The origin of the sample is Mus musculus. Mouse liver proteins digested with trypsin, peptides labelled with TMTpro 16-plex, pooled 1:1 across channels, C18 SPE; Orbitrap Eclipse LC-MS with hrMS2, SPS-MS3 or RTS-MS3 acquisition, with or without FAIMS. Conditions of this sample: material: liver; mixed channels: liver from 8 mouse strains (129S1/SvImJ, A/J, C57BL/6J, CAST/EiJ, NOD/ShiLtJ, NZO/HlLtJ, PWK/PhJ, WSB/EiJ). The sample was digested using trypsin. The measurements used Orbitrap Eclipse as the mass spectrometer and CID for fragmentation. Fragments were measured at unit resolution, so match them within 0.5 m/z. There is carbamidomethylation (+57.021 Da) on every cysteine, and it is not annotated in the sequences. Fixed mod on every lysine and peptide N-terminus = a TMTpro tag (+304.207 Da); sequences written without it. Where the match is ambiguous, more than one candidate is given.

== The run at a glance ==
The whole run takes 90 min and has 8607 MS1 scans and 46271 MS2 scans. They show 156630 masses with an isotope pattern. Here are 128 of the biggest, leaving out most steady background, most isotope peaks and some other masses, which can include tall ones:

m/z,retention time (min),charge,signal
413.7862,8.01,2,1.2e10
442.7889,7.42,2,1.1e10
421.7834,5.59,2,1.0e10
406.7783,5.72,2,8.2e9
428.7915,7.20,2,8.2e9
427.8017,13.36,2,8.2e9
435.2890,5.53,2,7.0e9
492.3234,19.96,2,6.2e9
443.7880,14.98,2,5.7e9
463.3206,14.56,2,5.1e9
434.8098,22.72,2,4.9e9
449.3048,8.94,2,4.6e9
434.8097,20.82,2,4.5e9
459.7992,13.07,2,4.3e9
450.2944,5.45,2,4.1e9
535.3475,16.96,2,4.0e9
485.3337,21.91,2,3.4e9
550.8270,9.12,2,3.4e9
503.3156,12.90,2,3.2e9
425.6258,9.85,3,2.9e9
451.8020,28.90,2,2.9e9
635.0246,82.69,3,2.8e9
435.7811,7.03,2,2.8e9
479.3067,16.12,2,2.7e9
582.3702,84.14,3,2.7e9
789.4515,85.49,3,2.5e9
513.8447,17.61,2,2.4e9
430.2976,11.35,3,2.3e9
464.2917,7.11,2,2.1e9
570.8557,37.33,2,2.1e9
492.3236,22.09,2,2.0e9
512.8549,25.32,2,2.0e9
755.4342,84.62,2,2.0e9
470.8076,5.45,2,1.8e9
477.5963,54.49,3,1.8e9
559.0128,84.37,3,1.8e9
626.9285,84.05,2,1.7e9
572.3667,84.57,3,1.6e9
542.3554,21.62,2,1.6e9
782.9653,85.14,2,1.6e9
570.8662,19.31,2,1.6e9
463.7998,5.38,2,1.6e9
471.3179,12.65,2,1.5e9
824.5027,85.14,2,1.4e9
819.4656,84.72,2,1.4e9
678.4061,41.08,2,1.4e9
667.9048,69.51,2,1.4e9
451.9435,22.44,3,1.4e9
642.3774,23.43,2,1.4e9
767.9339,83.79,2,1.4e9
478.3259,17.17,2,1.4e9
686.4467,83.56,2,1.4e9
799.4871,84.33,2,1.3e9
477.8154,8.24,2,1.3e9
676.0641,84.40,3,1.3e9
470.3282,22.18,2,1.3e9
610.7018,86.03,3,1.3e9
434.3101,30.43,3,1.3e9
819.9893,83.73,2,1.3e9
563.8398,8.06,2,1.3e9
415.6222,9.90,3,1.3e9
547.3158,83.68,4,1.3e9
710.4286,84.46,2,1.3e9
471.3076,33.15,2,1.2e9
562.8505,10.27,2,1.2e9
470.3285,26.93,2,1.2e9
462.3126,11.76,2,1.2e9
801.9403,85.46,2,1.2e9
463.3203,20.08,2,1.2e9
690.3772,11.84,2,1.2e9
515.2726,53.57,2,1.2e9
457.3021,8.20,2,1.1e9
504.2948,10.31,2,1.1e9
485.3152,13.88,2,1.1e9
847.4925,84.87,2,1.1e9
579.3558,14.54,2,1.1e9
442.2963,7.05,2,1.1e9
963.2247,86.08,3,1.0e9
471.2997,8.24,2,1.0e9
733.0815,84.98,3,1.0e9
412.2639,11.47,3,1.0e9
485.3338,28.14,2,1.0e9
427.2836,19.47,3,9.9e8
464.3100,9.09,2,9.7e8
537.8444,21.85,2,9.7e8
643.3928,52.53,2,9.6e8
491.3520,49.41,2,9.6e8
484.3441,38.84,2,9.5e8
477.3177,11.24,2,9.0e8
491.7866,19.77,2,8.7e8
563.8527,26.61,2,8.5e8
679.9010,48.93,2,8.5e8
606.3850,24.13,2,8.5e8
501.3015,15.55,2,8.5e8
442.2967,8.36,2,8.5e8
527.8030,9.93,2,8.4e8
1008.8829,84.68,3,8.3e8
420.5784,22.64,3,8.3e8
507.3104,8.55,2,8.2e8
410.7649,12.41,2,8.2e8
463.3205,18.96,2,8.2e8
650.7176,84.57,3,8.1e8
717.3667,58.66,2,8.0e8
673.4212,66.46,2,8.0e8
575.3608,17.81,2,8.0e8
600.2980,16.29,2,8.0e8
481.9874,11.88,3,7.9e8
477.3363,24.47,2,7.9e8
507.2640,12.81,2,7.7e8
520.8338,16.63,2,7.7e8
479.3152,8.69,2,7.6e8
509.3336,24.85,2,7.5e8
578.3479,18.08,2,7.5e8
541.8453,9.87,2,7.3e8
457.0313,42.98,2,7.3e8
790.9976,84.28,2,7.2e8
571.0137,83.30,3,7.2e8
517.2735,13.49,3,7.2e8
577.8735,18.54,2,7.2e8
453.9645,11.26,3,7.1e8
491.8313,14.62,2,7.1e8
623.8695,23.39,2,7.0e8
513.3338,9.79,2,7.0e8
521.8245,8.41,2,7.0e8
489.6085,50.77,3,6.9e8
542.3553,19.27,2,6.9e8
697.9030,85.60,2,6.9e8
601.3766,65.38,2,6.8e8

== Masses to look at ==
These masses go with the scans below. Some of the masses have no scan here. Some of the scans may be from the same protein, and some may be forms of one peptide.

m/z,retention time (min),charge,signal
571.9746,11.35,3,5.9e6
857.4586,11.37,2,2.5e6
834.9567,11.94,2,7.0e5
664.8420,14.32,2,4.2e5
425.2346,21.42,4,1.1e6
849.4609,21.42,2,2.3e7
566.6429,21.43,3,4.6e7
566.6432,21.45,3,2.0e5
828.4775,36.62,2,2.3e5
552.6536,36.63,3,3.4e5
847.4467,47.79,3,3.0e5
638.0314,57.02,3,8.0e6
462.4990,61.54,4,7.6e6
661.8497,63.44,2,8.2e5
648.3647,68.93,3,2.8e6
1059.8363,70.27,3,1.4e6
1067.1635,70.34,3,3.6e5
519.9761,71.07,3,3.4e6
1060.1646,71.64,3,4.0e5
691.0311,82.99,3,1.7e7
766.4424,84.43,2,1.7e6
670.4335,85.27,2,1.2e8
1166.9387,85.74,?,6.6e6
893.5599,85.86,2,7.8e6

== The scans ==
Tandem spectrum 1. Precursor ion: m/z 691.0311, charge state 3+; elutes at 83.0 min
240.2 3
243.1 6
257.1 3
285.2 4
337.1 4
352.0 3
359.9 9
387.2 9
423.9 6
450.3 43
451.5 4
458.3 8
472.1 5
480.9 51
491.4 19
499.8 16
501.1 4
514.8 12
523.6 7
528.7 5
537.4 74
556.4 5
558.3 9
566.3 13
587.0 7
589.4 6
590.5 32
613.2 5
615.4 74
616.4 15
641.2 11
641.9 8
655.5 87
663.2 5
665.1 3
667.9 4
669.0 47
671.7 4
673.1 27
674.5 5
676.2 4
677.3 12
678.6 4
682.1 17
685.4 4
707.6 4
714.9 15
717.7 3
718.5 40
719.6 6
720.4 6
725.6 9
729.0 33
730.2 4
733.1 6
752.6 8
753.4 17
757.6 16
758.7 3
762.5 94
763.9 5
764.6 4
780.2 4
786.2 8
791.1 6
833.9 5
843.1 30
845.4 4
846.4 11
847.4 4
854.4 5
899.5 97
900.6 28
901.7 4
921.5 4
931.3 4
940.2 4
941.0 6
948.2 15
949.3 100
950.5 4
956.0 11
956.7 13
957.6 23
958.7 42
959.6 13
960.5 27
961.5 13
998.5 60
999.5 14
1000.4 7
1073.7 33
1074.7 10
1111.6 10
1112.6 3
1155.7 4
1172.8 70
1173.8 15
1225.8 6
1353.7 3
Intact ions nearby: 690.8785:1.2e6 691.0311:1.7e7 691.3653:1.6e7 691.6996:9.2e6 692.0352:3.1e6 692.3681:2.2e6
Annotation: 359.9 (b3++); 387.2 (y3); 450.3 (y8++); 480.9 (b5++); 491.4 (b1); 499.8 (y9++); 537.4 (b6++); 556.4 (y10++); 558.3 (y5); 587.0 (b7++); 590.5 (b2); 615.4 (y6); 616.4 (y6 iso1); 655.5 (b8++); 677.3 (y12++); 718.5 (b3); 719.6 (b3 iso1); 729.0 (b9++); 757.6 (b10++); 762.5 (y7); 786.2 (b11++); 791.1 (y14++); 843.1 (b12++); 846.4 (b4); 847.4 (b4 iso1); 899.5 (y8); 900.6 (y8 iso1); 949.3 (b14++); 960.5 (b5); 961.5 (b5 iso1); 998.5 (y9); 999.5 (y9 iso1); 1073.7 (b6); 1074.7 (b6 iso1); 1111.6 (y10); 1112.6 (y10 iso1); 1172.8 (b7); 1173.8 (b7 iso1); 1225.8 (y11); 1353.7 (y12)
What it could be:
1) WVQQNIVHFGGNPDR, 99%

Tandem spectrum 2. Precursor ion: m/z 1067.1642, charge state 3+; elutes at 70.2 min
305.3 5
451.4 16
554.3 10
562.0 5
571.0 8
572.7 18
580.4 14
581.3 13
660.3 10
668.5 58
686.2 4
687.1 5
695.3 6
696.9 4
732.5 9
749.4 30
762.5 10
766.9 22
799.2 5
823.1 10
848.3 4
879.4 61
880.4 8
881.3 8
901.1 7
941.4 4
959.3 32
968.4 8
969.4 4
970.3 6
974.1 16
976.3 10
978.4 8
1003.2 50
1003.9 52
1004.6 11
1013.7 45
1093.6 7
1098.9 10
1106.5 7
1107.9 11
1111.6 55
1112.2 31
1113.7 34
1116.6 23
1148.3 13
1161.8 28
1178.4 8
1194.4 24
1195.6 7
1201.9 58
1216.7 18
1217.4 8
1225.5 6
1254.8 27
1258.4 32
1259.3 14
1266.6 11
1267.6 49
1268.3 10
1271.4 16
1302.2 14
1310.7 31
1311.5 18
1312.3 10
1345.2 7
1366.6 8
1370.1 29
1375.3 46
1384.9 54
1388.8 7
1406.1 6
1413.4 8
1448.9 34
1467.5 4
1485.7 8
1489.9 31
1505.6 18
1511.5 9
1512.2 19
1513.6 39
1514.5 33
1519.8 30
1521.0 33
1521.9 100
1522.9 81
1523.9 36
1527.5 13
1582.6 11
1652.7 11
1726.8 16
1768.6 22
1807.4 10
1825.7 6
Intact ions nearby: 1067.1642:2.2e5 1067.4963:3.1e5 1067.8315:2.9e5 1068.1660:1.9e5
Annotation: none made
What it could be: no confident match

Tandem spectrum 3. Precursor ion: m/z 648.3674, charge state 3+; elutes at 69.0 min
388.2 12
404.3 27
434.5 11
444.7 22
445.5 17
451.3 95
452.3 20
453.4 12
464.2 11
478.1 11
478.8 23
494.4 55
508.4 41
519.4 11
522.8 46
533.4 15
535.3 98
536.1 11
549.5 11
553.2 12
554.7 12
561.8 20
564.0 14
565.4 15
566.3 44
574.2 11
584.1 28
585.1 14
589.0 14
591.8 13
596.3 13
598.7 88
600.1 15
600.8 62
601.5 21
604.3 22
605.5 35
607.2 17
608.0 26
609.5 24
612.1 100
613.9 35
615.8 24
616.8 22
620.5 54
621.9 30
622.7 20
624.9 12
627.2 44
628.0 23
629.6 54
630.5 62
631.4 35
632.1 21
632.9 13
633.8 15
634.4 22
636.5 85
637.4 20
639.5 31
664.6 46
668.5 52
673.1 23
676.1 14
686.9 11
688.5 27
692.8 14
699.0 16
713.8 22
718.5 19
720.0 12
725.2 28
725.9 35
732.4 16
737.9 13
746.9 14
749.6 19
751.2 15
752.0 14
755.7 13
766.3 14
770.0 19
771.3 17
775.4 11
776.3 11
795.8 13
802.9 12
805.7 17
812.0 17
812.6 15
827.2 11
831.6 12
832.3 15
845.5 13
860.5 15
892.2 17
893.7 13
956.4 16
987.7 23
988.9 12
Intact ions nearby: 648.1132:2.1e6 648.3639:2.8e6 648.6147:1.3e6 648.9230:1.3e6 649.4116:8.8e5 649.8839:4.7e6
Annotation: 451.3 (y1); 452.3 (y1 iso1); 478.8 (y7++); 494.4 (b7++); 508.4 (y2); 522.8 (b8++); 566.3 (b9++); 620.5 (y10++); 668.5 (y3); 718.5 (b12++ or y12-H2O++); 746.9 (b13++); 775.4 (b5); 956.4 (y7); 987.7 (b7); 988.9 (b7 iso1)
What it could be:
1) GQTLALVGSSGCGK, 99%

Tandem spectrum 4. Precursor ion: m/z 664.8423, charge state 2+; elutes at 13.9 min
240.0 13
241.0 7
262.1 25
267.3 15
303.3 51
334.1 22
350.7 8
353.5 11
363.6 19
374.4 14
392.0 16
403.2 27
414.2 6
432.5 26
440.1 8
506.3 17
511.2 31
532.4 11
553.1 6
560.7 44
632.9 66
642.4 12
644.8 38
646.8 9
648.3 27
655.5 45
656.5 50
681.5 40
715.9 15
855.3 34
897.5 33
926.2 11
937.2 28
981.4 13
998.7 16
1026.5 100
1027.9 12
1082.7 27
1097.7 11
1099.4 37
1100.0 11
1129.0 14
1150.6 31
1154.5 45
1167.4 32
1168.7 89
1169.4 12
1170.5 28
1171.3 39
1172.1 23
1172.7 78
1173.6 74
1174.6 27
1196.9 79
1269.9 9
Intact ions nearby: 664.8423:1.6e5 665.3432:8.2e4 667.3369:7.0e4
Annotation: 303.3 (y2); 414.2 (y3-H2O); 506.3 (a3); 648.3 (y5); 681.5 (b4); 897.5 (b6); 1026.5 (b7); 1154.5 (b8)
What it could be:
1) SAAFSEEQR, 95%

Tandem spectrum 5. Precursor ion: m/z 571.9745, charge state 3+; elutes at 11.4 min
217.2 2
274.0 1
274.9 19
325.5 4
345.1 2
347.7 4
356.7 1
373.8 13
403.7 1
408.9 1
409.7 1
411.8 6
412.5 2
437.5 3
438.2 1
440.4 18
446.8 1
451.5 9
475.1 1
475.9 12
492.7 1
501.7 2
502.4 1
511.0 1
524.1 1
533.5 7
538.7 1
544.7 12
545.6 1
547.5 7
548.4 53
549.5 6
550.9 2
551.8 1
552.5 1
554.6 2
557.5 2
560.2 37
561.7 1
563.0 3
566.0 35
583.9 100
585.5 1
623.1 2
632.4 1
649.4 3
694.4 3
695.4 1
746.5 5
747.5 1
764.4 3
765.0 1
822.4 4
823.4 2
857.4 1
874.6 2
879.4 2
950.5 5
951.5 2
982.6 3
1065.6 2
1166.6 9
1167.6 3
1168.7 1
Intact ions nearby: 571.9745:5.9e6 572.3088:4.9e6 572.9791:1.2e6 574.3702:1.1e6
Annotation: 274.9 (y2++); 373.8 (y4-H2O++); 411.8 (b4++); 440.4 (b5++); 451.5 (y1); 475.9 (b6++); 533.5 (b7++); 548.4 (y2); 549.5 (y2 iso1); 566.0 (prec-H2O+++); 583.9 (b8++); 649.4 (y3); 694.4 (b3); 695.4 (b3 iso1); 746.5 (y4-H2O); 747.5 (y4-H2O iso1); 764.4 (y4); 822.4 (b4); 823.4 (b4 iso1); 874.6 (y6-H2O); 879.4 (b5); 950.5 (b6); 951.5 (b6 iso1); 1166.6 (b8); 1167.6 (b8 iso1)
What it could be:
1) M[Oxidation]NQQGADTPK, 99%

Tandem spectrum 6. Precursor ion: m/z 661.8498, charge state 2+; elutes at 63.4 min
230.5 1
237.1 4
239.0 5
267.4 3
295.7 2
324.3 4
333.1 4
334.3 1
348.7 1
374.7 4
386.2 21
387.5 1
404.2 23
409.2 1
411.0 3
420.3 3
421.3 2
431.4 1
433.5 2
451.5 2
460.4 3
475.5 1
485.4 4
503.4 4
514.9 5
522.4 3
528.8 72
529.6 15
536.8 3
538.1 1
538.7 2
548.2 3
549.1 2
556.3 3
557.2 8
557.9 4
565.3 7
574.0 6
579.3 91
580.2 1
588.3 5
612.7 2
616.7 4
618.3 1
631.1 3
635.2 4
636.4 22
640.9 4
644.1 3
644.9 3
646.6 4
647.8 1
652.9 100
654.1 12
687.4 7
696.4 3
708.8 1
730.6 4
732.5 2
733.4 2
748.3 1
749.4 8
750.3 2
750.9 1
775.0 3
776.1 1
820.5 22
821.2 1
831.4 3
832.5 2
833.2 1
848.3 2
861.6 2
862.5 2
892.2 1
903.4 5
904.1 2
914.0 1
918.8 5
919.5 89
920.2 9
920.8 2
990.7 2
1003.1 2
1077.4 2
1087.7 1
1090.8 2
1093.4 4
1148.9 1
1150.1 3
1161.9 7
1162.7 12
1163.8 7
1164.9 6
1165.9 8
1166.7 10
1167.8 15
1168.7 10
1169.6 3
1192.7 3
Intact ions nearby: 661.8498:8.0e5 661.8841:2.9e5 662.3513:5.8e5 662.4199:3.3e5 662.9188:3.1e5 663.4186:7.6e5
Annotation: 386.2 (y3-H2O); 404.2 (y3); 420.3 (b1); 528.8 (b7++); 556.3 (y5-H2O); 579.3 (b8++); 636.4 (b3); 652.9 (prec-H2O++); 687.4 (y6); 749.4 (b4); 750.3 (b4 iso1); 820.5 (b5); 903.4 (y8); 919.5 (b6)
What it could be:
1) DTDIAVHTF, 99%

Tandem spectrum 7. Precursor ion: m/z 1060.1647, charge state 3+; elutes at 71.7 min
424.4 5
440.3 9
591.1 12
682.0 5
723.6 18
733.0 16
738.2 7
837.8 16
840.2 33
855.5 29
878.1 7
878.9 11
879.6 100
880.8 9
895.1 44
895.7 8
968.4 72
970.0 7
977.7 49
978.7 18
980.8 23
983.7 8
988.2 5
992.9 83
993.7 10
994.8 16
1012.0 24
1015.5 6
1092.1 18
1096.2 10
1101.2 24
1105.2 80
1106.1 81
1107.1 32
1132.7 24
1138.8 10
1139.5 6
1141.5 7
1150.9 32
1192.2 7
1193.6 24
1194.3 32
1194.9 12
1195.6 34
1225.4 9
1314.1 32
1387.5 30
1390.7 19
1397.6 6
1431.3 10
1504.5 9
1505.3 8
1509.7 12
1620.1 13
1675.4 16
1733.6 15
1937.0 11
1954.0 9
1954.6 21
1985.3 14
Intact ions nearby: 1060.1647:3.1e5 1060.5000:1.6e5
Annotation: 424.4 (a1); 440.3 (y5++); 723.6 (y10++); 837.8 (y12++); 879.6 (y5); 895.1 (y13++); 968.4 (b6); 977.7 (b15++); 992.9 (y15++); 1012.0 (b16-H2O++); 1092.1 (b17-H2O++); 1101.2 (b17++); 1106.1 (y17++); 1138.8 (y7); 1141.5 (b18-H2O++); 1150.9 (b18++); 1194.3 (b8); 1225.4 (y8); 1390.7 (b10); 1504.5 (b11); 1733.6 (b13); 1954.0 (b15)
What it could be:
1) FTDEGNPEPVNNN[Deamidated]GYSCVPSDEK, 70%
2) FTDEGNPEPVNN[Deamidated]NGYSCVPSDEK, 15%
3) FTDEGNPEPVN[Deamidated]NNGYSCVPSDEK, 5%
Positional isomers that this scan does not fully resolve.

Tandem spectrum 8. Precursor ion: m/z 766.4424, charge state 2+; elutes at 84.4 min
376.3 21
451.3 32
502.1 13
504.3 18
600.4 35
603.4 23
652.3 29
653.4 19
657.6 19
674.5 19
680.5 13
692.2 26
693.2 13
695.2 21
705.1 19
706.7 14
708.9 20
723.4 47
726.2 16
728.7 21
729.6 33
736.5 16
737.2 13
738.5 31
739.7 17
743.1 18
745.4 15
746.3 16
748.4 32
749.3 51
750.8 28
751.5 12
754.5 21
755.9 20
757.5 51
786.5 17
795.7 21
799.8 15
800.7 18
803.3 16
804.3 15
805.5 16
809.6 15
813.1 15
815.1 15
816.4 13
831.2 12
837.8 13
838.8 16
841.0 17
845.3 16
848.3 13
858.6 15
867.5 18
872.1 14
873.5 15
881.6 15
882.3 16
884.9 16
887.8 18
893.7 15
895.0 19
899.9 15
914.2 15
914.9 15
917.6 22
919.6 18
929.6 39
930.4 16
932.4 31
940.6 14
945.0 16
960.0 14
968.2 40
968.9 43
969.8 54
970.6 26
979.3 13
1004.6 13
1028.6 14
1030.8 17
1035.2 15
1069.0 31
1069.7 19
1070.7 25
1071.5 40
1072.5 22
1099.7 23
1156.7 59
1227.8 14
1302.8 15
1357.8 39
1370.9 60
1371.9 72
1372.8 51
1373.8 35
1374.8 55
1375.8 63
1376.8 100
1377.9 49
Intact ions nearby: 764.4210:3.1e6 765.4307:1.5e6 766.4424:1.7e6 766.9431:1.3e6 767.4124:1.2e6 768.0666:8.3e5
Annotation: 376.3 (b1); 504.3 (b3); 600.4 (y6); 603.4 (b4); 674.5 (b5); 729.6 (y7); 757.5 (prec-H2O++); 858.6 (y8); 929.6 (y9); 930.4 (y9 iso1); 932.4 (b7); 1028.6 (y10); 1099.7 (y11); 1156.7 (y12); 1357.8 (b12)
What it could be:
1) AGAVAEEALGAIR, 90%

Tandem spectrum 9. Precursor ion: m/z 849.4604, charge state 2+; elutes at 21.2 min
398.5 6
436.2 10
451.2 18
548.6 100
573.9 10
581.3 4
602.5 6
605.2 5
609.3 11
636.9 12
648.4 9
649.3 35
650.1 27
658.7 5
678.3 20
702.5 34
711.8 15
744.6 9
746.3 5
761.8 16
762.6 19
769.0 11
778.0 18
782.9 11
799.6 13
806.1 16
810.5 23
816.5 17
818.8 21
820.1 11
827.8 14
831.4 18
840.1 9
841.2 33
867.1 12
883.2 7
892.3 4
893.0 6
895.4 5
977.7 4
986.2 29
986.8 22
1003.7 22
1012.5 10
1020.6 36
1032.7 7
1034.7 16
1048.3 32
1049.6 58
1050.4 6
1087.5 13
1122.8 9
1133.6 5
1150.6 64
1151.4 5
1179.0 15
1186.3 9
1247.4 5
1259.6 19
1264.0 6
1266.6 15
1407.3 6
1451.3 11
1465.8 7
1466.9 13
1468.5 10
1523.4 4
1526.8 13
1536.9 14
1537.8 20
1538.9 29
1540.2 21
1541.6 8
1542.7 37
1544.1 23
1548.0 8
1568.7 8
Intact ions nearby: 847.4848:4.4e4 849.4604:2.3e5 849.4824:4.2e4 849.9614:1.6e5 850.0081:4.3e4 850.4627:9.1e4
Compared with scan 5, the neutral mass is about 16.00 Da lighter. Recurring here: scan 5's y1, y2 and y3. Moved by the same mass: that scan's b3 to 678.3, b8 to 1150.6.
Annotation: 436.2 (b1); 451.2 (y1); 548.6 (y2); 649.3 (y3); 678.3 (b3); 746.3 (y4-H2O); 892.3 (y6); 1020.6 (y7); 1049.6 (b7); 1133.6 (b8-NH3); 1150.6 (b8); 1247.4 (b9)
What it could be:
1) MNQQGADTPK, 95%

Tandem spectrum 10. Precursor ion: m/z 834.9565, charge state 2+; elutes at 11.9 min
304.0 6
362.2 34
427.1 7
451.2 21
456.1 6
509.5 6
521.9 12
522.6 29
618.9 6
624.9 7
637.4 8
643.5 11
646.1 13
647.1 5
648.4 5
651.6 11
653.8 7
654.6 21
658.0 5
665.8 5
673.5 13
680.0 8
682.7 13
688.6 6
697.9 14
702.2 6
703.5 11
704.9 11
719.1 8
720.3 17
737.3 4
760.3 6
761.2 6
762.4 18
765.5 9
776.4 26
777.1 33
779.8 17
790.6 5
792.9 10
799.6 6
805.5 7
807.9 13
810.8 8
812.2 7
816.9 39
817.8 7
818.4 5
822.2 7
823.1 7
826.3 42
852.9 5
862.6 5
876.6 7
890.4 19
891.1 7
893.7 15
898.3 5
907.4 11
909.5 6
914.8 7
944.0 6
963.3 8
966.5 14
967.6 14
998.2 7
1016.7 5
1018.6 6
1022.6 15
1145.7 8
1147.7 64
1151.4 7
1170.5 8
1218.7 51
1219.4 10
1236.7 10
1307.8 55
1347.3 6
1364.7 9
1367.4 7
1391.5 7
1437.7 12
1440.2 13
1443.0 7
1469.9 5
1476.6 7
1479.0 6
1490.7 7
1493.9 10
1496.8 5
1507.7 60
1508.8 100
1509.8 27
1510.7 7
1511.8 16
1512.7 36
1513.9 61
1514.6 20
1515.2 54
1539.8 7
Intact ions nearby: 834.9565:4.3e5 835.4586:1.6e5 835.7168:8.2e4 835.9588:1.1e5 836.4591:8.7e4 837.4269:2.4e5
Annotation: 362.2 (b1); 451.2 (y1); 522.6 (y2); 651.6 (y3); 654.6 (y9++); 776.4 (b5); 826.3 (prec-H2O++); 862.6 (a6); 876.6 (y5-NH3); 890.4 (b6); 893.7 (y5); 1018.6 (b7); 1022.6 (y6); 1147.7 (b8); 1218.7 (b9); 1307.8 (y9)
What it could be:
1) GPSTENQEAK, 99%

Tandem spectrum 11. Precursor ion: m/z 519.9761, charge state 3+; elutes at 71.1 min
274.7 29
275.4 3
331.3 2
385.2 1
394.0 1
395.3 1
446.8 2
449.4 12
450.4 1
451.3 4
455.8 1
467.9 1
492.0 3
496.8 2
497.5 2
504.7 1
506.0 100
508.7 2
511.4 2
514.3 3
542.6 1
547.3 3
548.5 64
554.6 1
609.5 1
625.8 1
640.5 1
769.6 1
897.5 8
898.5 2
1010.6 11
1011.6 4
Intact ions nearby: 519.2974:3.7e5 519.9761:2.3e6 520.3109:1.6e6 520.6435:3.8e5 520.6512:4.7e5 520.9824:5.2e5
Annotation: 274.7 (y2++); 331.3 (y3++); 449.4 (b5++); 451.3 (y1); 496.8 (b6-H2O++); 506.0 (b6++); 514.3 (prec-H2O+++); 548.5 (y2); 897.5 (b5); 898.5 (b5 iso1); 1010.6 (b6); 1011.6 (b6 iso1)
What it could be:
1) FSTEQLPK, 90%
2) ENIFTTPK, 5%
Another sequence also explains some of the peaks.

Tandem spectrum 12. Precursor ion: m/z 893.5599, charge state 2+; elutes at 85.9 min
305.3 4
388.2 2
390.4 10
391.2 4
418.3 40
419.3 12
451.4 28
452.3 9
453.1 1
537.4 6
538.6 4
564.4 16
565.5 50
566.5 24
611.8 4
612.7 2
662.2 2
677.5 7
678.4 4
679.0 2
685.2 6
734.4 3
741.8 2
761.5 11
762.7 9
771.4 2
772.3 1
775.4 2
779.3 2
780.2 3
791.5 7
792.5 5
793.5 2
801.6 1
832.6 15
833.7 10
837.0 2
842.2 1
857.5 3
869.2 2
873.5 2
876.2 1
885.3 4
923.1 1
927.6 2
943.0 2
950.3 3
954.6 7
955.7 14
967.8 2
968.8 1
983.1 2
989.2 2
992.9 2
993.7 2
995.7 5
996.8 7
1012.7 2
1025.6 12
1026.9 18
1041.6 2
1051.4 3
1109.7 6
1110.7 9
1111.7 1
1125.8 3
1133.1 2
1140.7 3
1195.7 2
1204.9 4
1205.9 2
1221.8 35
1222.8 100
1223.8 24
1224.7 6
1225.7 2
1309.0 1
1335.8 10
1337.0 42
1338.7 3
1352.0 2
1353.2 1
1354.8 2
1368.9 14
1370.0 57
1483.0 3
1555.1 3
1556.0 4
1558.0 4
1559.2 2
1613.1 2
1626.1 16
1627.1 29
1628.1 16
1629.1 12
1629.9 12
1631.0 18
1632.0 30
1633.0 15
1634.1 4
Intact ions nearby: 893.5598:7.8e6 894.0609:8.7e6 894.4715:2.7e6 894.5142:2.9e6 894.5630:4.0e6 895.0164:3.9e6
Annotation: 390.4 (a1); 418.3 (b1); 419.3 (b1 iso1); 451.4 (y1); 452.3 (y1 iso1); 537.4 (a2); 564.4 (y2); 565.5 (b2); 566.5 (b2 iso1); 677.5 (y3); 678.4 (y3 iso1); 685.2 (y9++); 761.5 (b4); 791.5 (y4); 792.5 (y4 iso1); 832.6 (b5); 833.7 (b5 iso1); 954.6 (y5); 995.7 (b6); 1025.6 (y6); 1109.7 (b7); 1221.8 (y8); 1222.8 (b8); 1223.8 (b8 iso1); 1335.8 (b9); 1368.9 (y9)
What it could be:
1) LFPVAYNLIK, 99%

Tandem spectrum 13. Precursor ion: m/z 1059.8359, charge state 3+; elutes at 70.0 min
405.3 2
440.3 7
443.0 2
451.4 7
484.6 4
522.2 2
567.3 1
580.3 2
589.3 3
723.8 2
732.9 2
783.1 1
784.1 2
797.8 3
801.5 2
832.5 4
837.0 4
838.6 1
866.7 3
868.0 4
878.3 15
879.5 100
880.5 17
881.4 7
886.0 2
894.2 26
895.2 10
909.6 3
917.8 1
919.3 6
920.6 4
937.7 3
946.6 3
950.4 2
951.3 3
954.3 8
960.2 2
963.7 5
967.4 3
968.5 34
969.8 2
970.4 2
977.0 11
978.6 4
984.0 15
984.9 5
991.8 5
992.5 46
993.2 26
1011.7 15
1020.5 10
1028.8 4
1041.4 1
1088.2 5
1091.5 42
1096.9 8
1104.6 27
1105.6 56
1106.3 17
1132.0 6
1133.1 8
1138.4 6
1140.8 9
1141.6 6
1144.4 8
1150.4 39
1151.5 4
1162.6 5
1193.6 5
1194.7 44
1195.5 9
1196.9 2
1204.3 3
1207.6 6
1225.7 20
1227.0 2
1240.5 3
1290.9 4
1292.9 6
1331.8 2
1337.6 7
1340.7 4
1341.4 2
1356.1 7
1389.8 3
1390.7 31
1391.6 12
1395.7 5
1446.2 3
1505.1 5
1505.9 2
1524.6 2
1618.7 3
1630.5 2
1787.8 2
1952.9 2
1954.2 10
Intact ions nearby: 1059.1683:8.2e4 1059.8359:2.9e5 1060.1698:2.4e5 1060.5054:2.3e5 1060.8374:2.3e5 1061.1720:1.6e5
Annotation: 440.3 (y5++); 451.4 (y1); 580.3 (y2); 879.5 (y5); 880.5 (y5 iso1); 894.2 (y13++); 950.4 (b6-H2O); 968.5 (b6); 977.0 (b15++); 978.6 (y6); 984.0 (y15-NH3++ or y15-H2O++); 992.5 (y15++); 1011.7 (b16-H2O++); 1020.5 (b16++); 1091.5 (b17-H2O++); 1105.6 (y17++); 1150.4 (b18++); 1162.6 (y18++); 1194.7 (b8); 1195.5 (b8 iso1); 1207.6 (y8-H2O); 1225.7 (y8); 1390.7 (b10); 1391.6 (b10 iso1); 1618.7 (b12); 1787.8 (y13); 1952.9 (b15)
What it could be:
1) FTDEGNPEPVNNNGYSCVPSDEK, 99%

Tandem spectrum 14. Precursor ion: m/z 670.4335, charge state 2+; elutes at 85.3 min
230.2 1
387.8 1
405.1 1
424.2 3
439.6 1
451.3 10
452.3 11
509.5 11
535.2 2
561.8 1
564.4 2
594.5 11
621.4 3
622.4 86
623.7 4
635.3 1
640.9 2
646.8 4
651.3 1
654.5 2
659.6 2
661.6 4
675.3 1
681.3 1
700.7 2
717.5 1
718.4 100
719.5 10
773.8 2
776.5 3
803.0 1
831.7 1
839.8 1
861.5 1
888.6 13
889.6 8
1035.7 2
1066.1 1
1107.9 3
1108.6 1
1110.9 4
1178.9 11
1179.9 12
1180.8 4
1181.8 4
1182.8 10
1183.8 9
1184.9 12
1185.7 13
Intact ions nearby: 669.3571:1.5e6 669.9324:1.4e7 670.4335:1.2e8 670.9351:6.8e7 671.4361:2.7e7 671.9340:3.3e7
Annotation: 424.2 (a1); 451.3 (y1); 452.3 (b1); 509.5 (b2); 564.4 (y2); 594.5 (a3); 621.4 (y3); 622.4 (b3); 661.6 (prec-H2O++); 718.4 (y4); 776.5 (b5); 888.6 (y6)
What it could be:
1) FGIPGLK, 99%

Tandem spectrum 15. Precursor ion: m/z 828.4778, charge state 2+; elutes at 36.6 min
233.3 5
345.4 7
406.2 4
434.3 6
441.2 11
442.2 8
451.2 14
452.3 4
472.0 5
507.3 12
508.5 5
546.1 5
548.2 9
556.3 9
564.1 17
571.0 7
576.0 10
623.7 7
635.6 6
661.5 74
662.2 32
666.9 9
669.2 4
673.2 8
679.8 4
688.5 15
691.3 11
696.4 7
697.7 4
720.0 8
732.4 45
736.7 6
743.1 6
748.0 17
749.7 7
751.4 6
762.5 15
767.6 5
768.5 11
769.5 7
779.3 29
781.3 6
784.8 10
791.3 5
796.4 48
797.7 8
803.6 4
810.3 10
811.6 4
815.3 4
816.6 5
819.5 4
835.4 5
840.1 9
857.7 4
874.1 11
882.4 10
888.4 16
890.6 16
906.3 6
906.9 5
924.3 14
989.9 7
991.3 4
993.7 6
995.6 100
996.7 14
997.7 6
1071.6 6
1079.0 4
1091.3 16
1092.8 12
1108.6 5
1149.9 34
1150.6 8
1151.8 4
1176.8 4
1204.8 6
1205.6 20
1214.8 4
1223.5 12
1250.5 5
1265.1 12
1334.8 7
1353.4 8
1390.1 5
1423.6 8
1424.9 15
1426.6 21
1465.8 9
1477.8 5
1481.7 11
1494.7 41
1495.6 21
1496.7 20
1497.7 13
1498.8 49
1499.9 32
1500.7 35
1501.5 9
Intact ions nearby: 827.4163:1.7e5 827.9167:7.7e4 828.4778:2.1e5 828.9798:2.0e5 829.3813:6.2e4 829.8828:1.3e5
Annotation: 434.3 (y1-NH3); 451.2 (y1); 452.3 (y1 iso1); 507.3 (b2); 508.5 (b2 iso1); 564.1 (y2); 661.5 (y3); 732.4 (y4); 803.6 (y5); 819.5 (prec-H2O++); 835.4 (b6-H2O); 890.6 (y6); 906.3 (b7-H2O); 924.3 (b7); 995.6 (b8); 996.7 (b8 iso1); 1149.9 (y9); 1205.6 (b10)
What it could be:
1) SDASTSAAPLK, 99%

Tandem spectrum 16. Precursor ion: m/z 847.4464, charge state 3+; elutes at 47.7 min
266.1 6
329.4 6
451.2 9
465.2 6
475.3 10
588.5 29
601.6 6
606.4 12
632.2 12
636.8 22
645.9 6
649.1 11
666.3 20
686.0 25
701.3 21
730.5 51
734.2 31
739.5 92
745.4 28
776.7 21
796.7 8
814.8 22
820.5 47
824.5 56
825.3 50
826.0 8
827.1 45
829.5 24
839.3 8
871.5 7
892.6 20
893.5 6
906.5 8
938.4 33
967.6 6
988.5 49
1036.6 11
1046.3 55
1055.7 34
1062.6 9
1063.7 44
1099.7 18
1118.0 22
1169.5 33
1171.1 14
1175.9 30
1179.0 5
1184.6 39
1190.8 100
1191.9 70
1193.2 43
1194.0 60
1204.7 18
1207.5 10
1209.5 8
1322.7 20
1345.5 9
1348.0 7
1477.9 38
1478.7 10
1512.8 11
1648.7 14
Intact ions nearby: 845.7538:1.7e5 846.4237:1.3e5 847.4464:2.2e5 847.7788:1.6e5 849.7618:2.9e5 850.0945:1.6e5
Annotation: 451.2 (y1); 588.5 (b3-H2O); 606.4 (b3); 632.2 (b9++); 645.9 (y15+++); 730.5 (b11-H2O++ or y11-H2O++); 739.5 (y11++ or b11++); 745.4 (b4-NH3); 892.6 (y5); 893.5 (y5 iso1); 938.4 (b15++); 988.5 (b16++); 1036.6 (b17-H2O++); 1063.7 (y7 or b7); 1179.0 (y8); 1477.9 (y11 or b11)
What it could be:
1) ETARPGFEAVDGNPETNK, 99%

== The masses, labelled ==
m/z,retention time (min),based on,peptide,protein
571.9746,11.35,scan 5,M[Oxidation]NQQGADTPK,Sec14l2
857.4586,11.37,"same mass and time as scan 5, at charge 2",M[Oxidation]NQQGADTPK,Sec14l2
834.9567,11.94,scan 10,GPSTENQEAK,Gbf1
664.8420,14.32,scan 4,SAAFSEEQR,Pex26
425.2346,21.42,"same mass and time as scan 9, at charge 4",MNQQGADTPK,Sec14l2
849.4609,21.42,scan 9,MNQQGADTPK,Sec14l2
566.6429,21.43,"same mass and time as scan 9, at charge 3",MNQQGADTPK,Sec14l2
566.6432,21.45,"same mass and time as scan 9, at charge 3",MNQQGADTPK,Sec14l2
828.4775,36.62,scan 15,SDASTSAAPLK,Pex26
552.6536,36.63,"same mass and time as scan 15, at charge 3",SDASTSAAPLK,Pex26
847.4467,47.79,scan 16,ETARPGFEAVDGNPETNK,Gbf1
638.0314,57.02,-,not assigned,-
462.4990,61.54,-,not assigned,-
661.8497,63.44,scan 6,DTDIAVHTF,Ces2e
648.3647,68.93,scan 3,GQTLALVGSSGCGK,Abcb4 (or a close relative)
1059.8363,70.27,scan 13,FTDEGNPEPVNNNGYSCVPSDEK,Slco1b2
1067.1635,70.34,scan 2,not assigned,-
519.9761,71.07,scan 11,FSTEQLPK,-
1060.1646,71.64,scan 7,FTDEGNPEPVNNN[Deamidated]GYSCVPSDEK (site uncertain),Slco1b2
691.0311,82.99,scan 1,WVQQNIVHFGGNPDR,Ces2e
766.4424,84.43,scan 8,AGAVAEEALGAIR,Abcb4
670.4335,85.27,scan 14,FGIPGLK,Hoga1
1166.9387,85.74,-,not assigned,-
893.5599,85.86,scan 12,LFPVAYNLIK,Sec14l2

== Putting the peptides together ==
- Scans 1 and 6: 2 peptides of Pyrethroid hydrolase Ces2e (Ces2e, Q8BK48). These scans cover residues 50-58 and 207-221 of its 559 residues.
- Scans 3 and 8: 2 peptides of Phosphatidylcholine translocator ABCB4 (Abcb4, P21440). These scans cover residues 249-261 and 1059-1072 of its 1276 residues. 1 of the peptides could also come from a close relative.
- Scans 4 and 15: 2 peptides of Peroxisome assembly protein 26 (Pex26, Q8BGI5). These scans cover residues 3-13 and 180-188 of its 305 residues.
- Scans 5, 9 and 12: 2 peptides of SEC14-like protein 2 (Sec14l2, Q99J08). These scans cover residues 197-206 and 394-403 of its 403 residues.
- Scans 10 and 16: 2 peptides of Golgi-specific brefeldin A-resistance guanine nucleotide exchange factor 1 (Gbf1, Q6DFZ1). These scans cover residues 607-624 and 1095-1104 of its 1861 residues.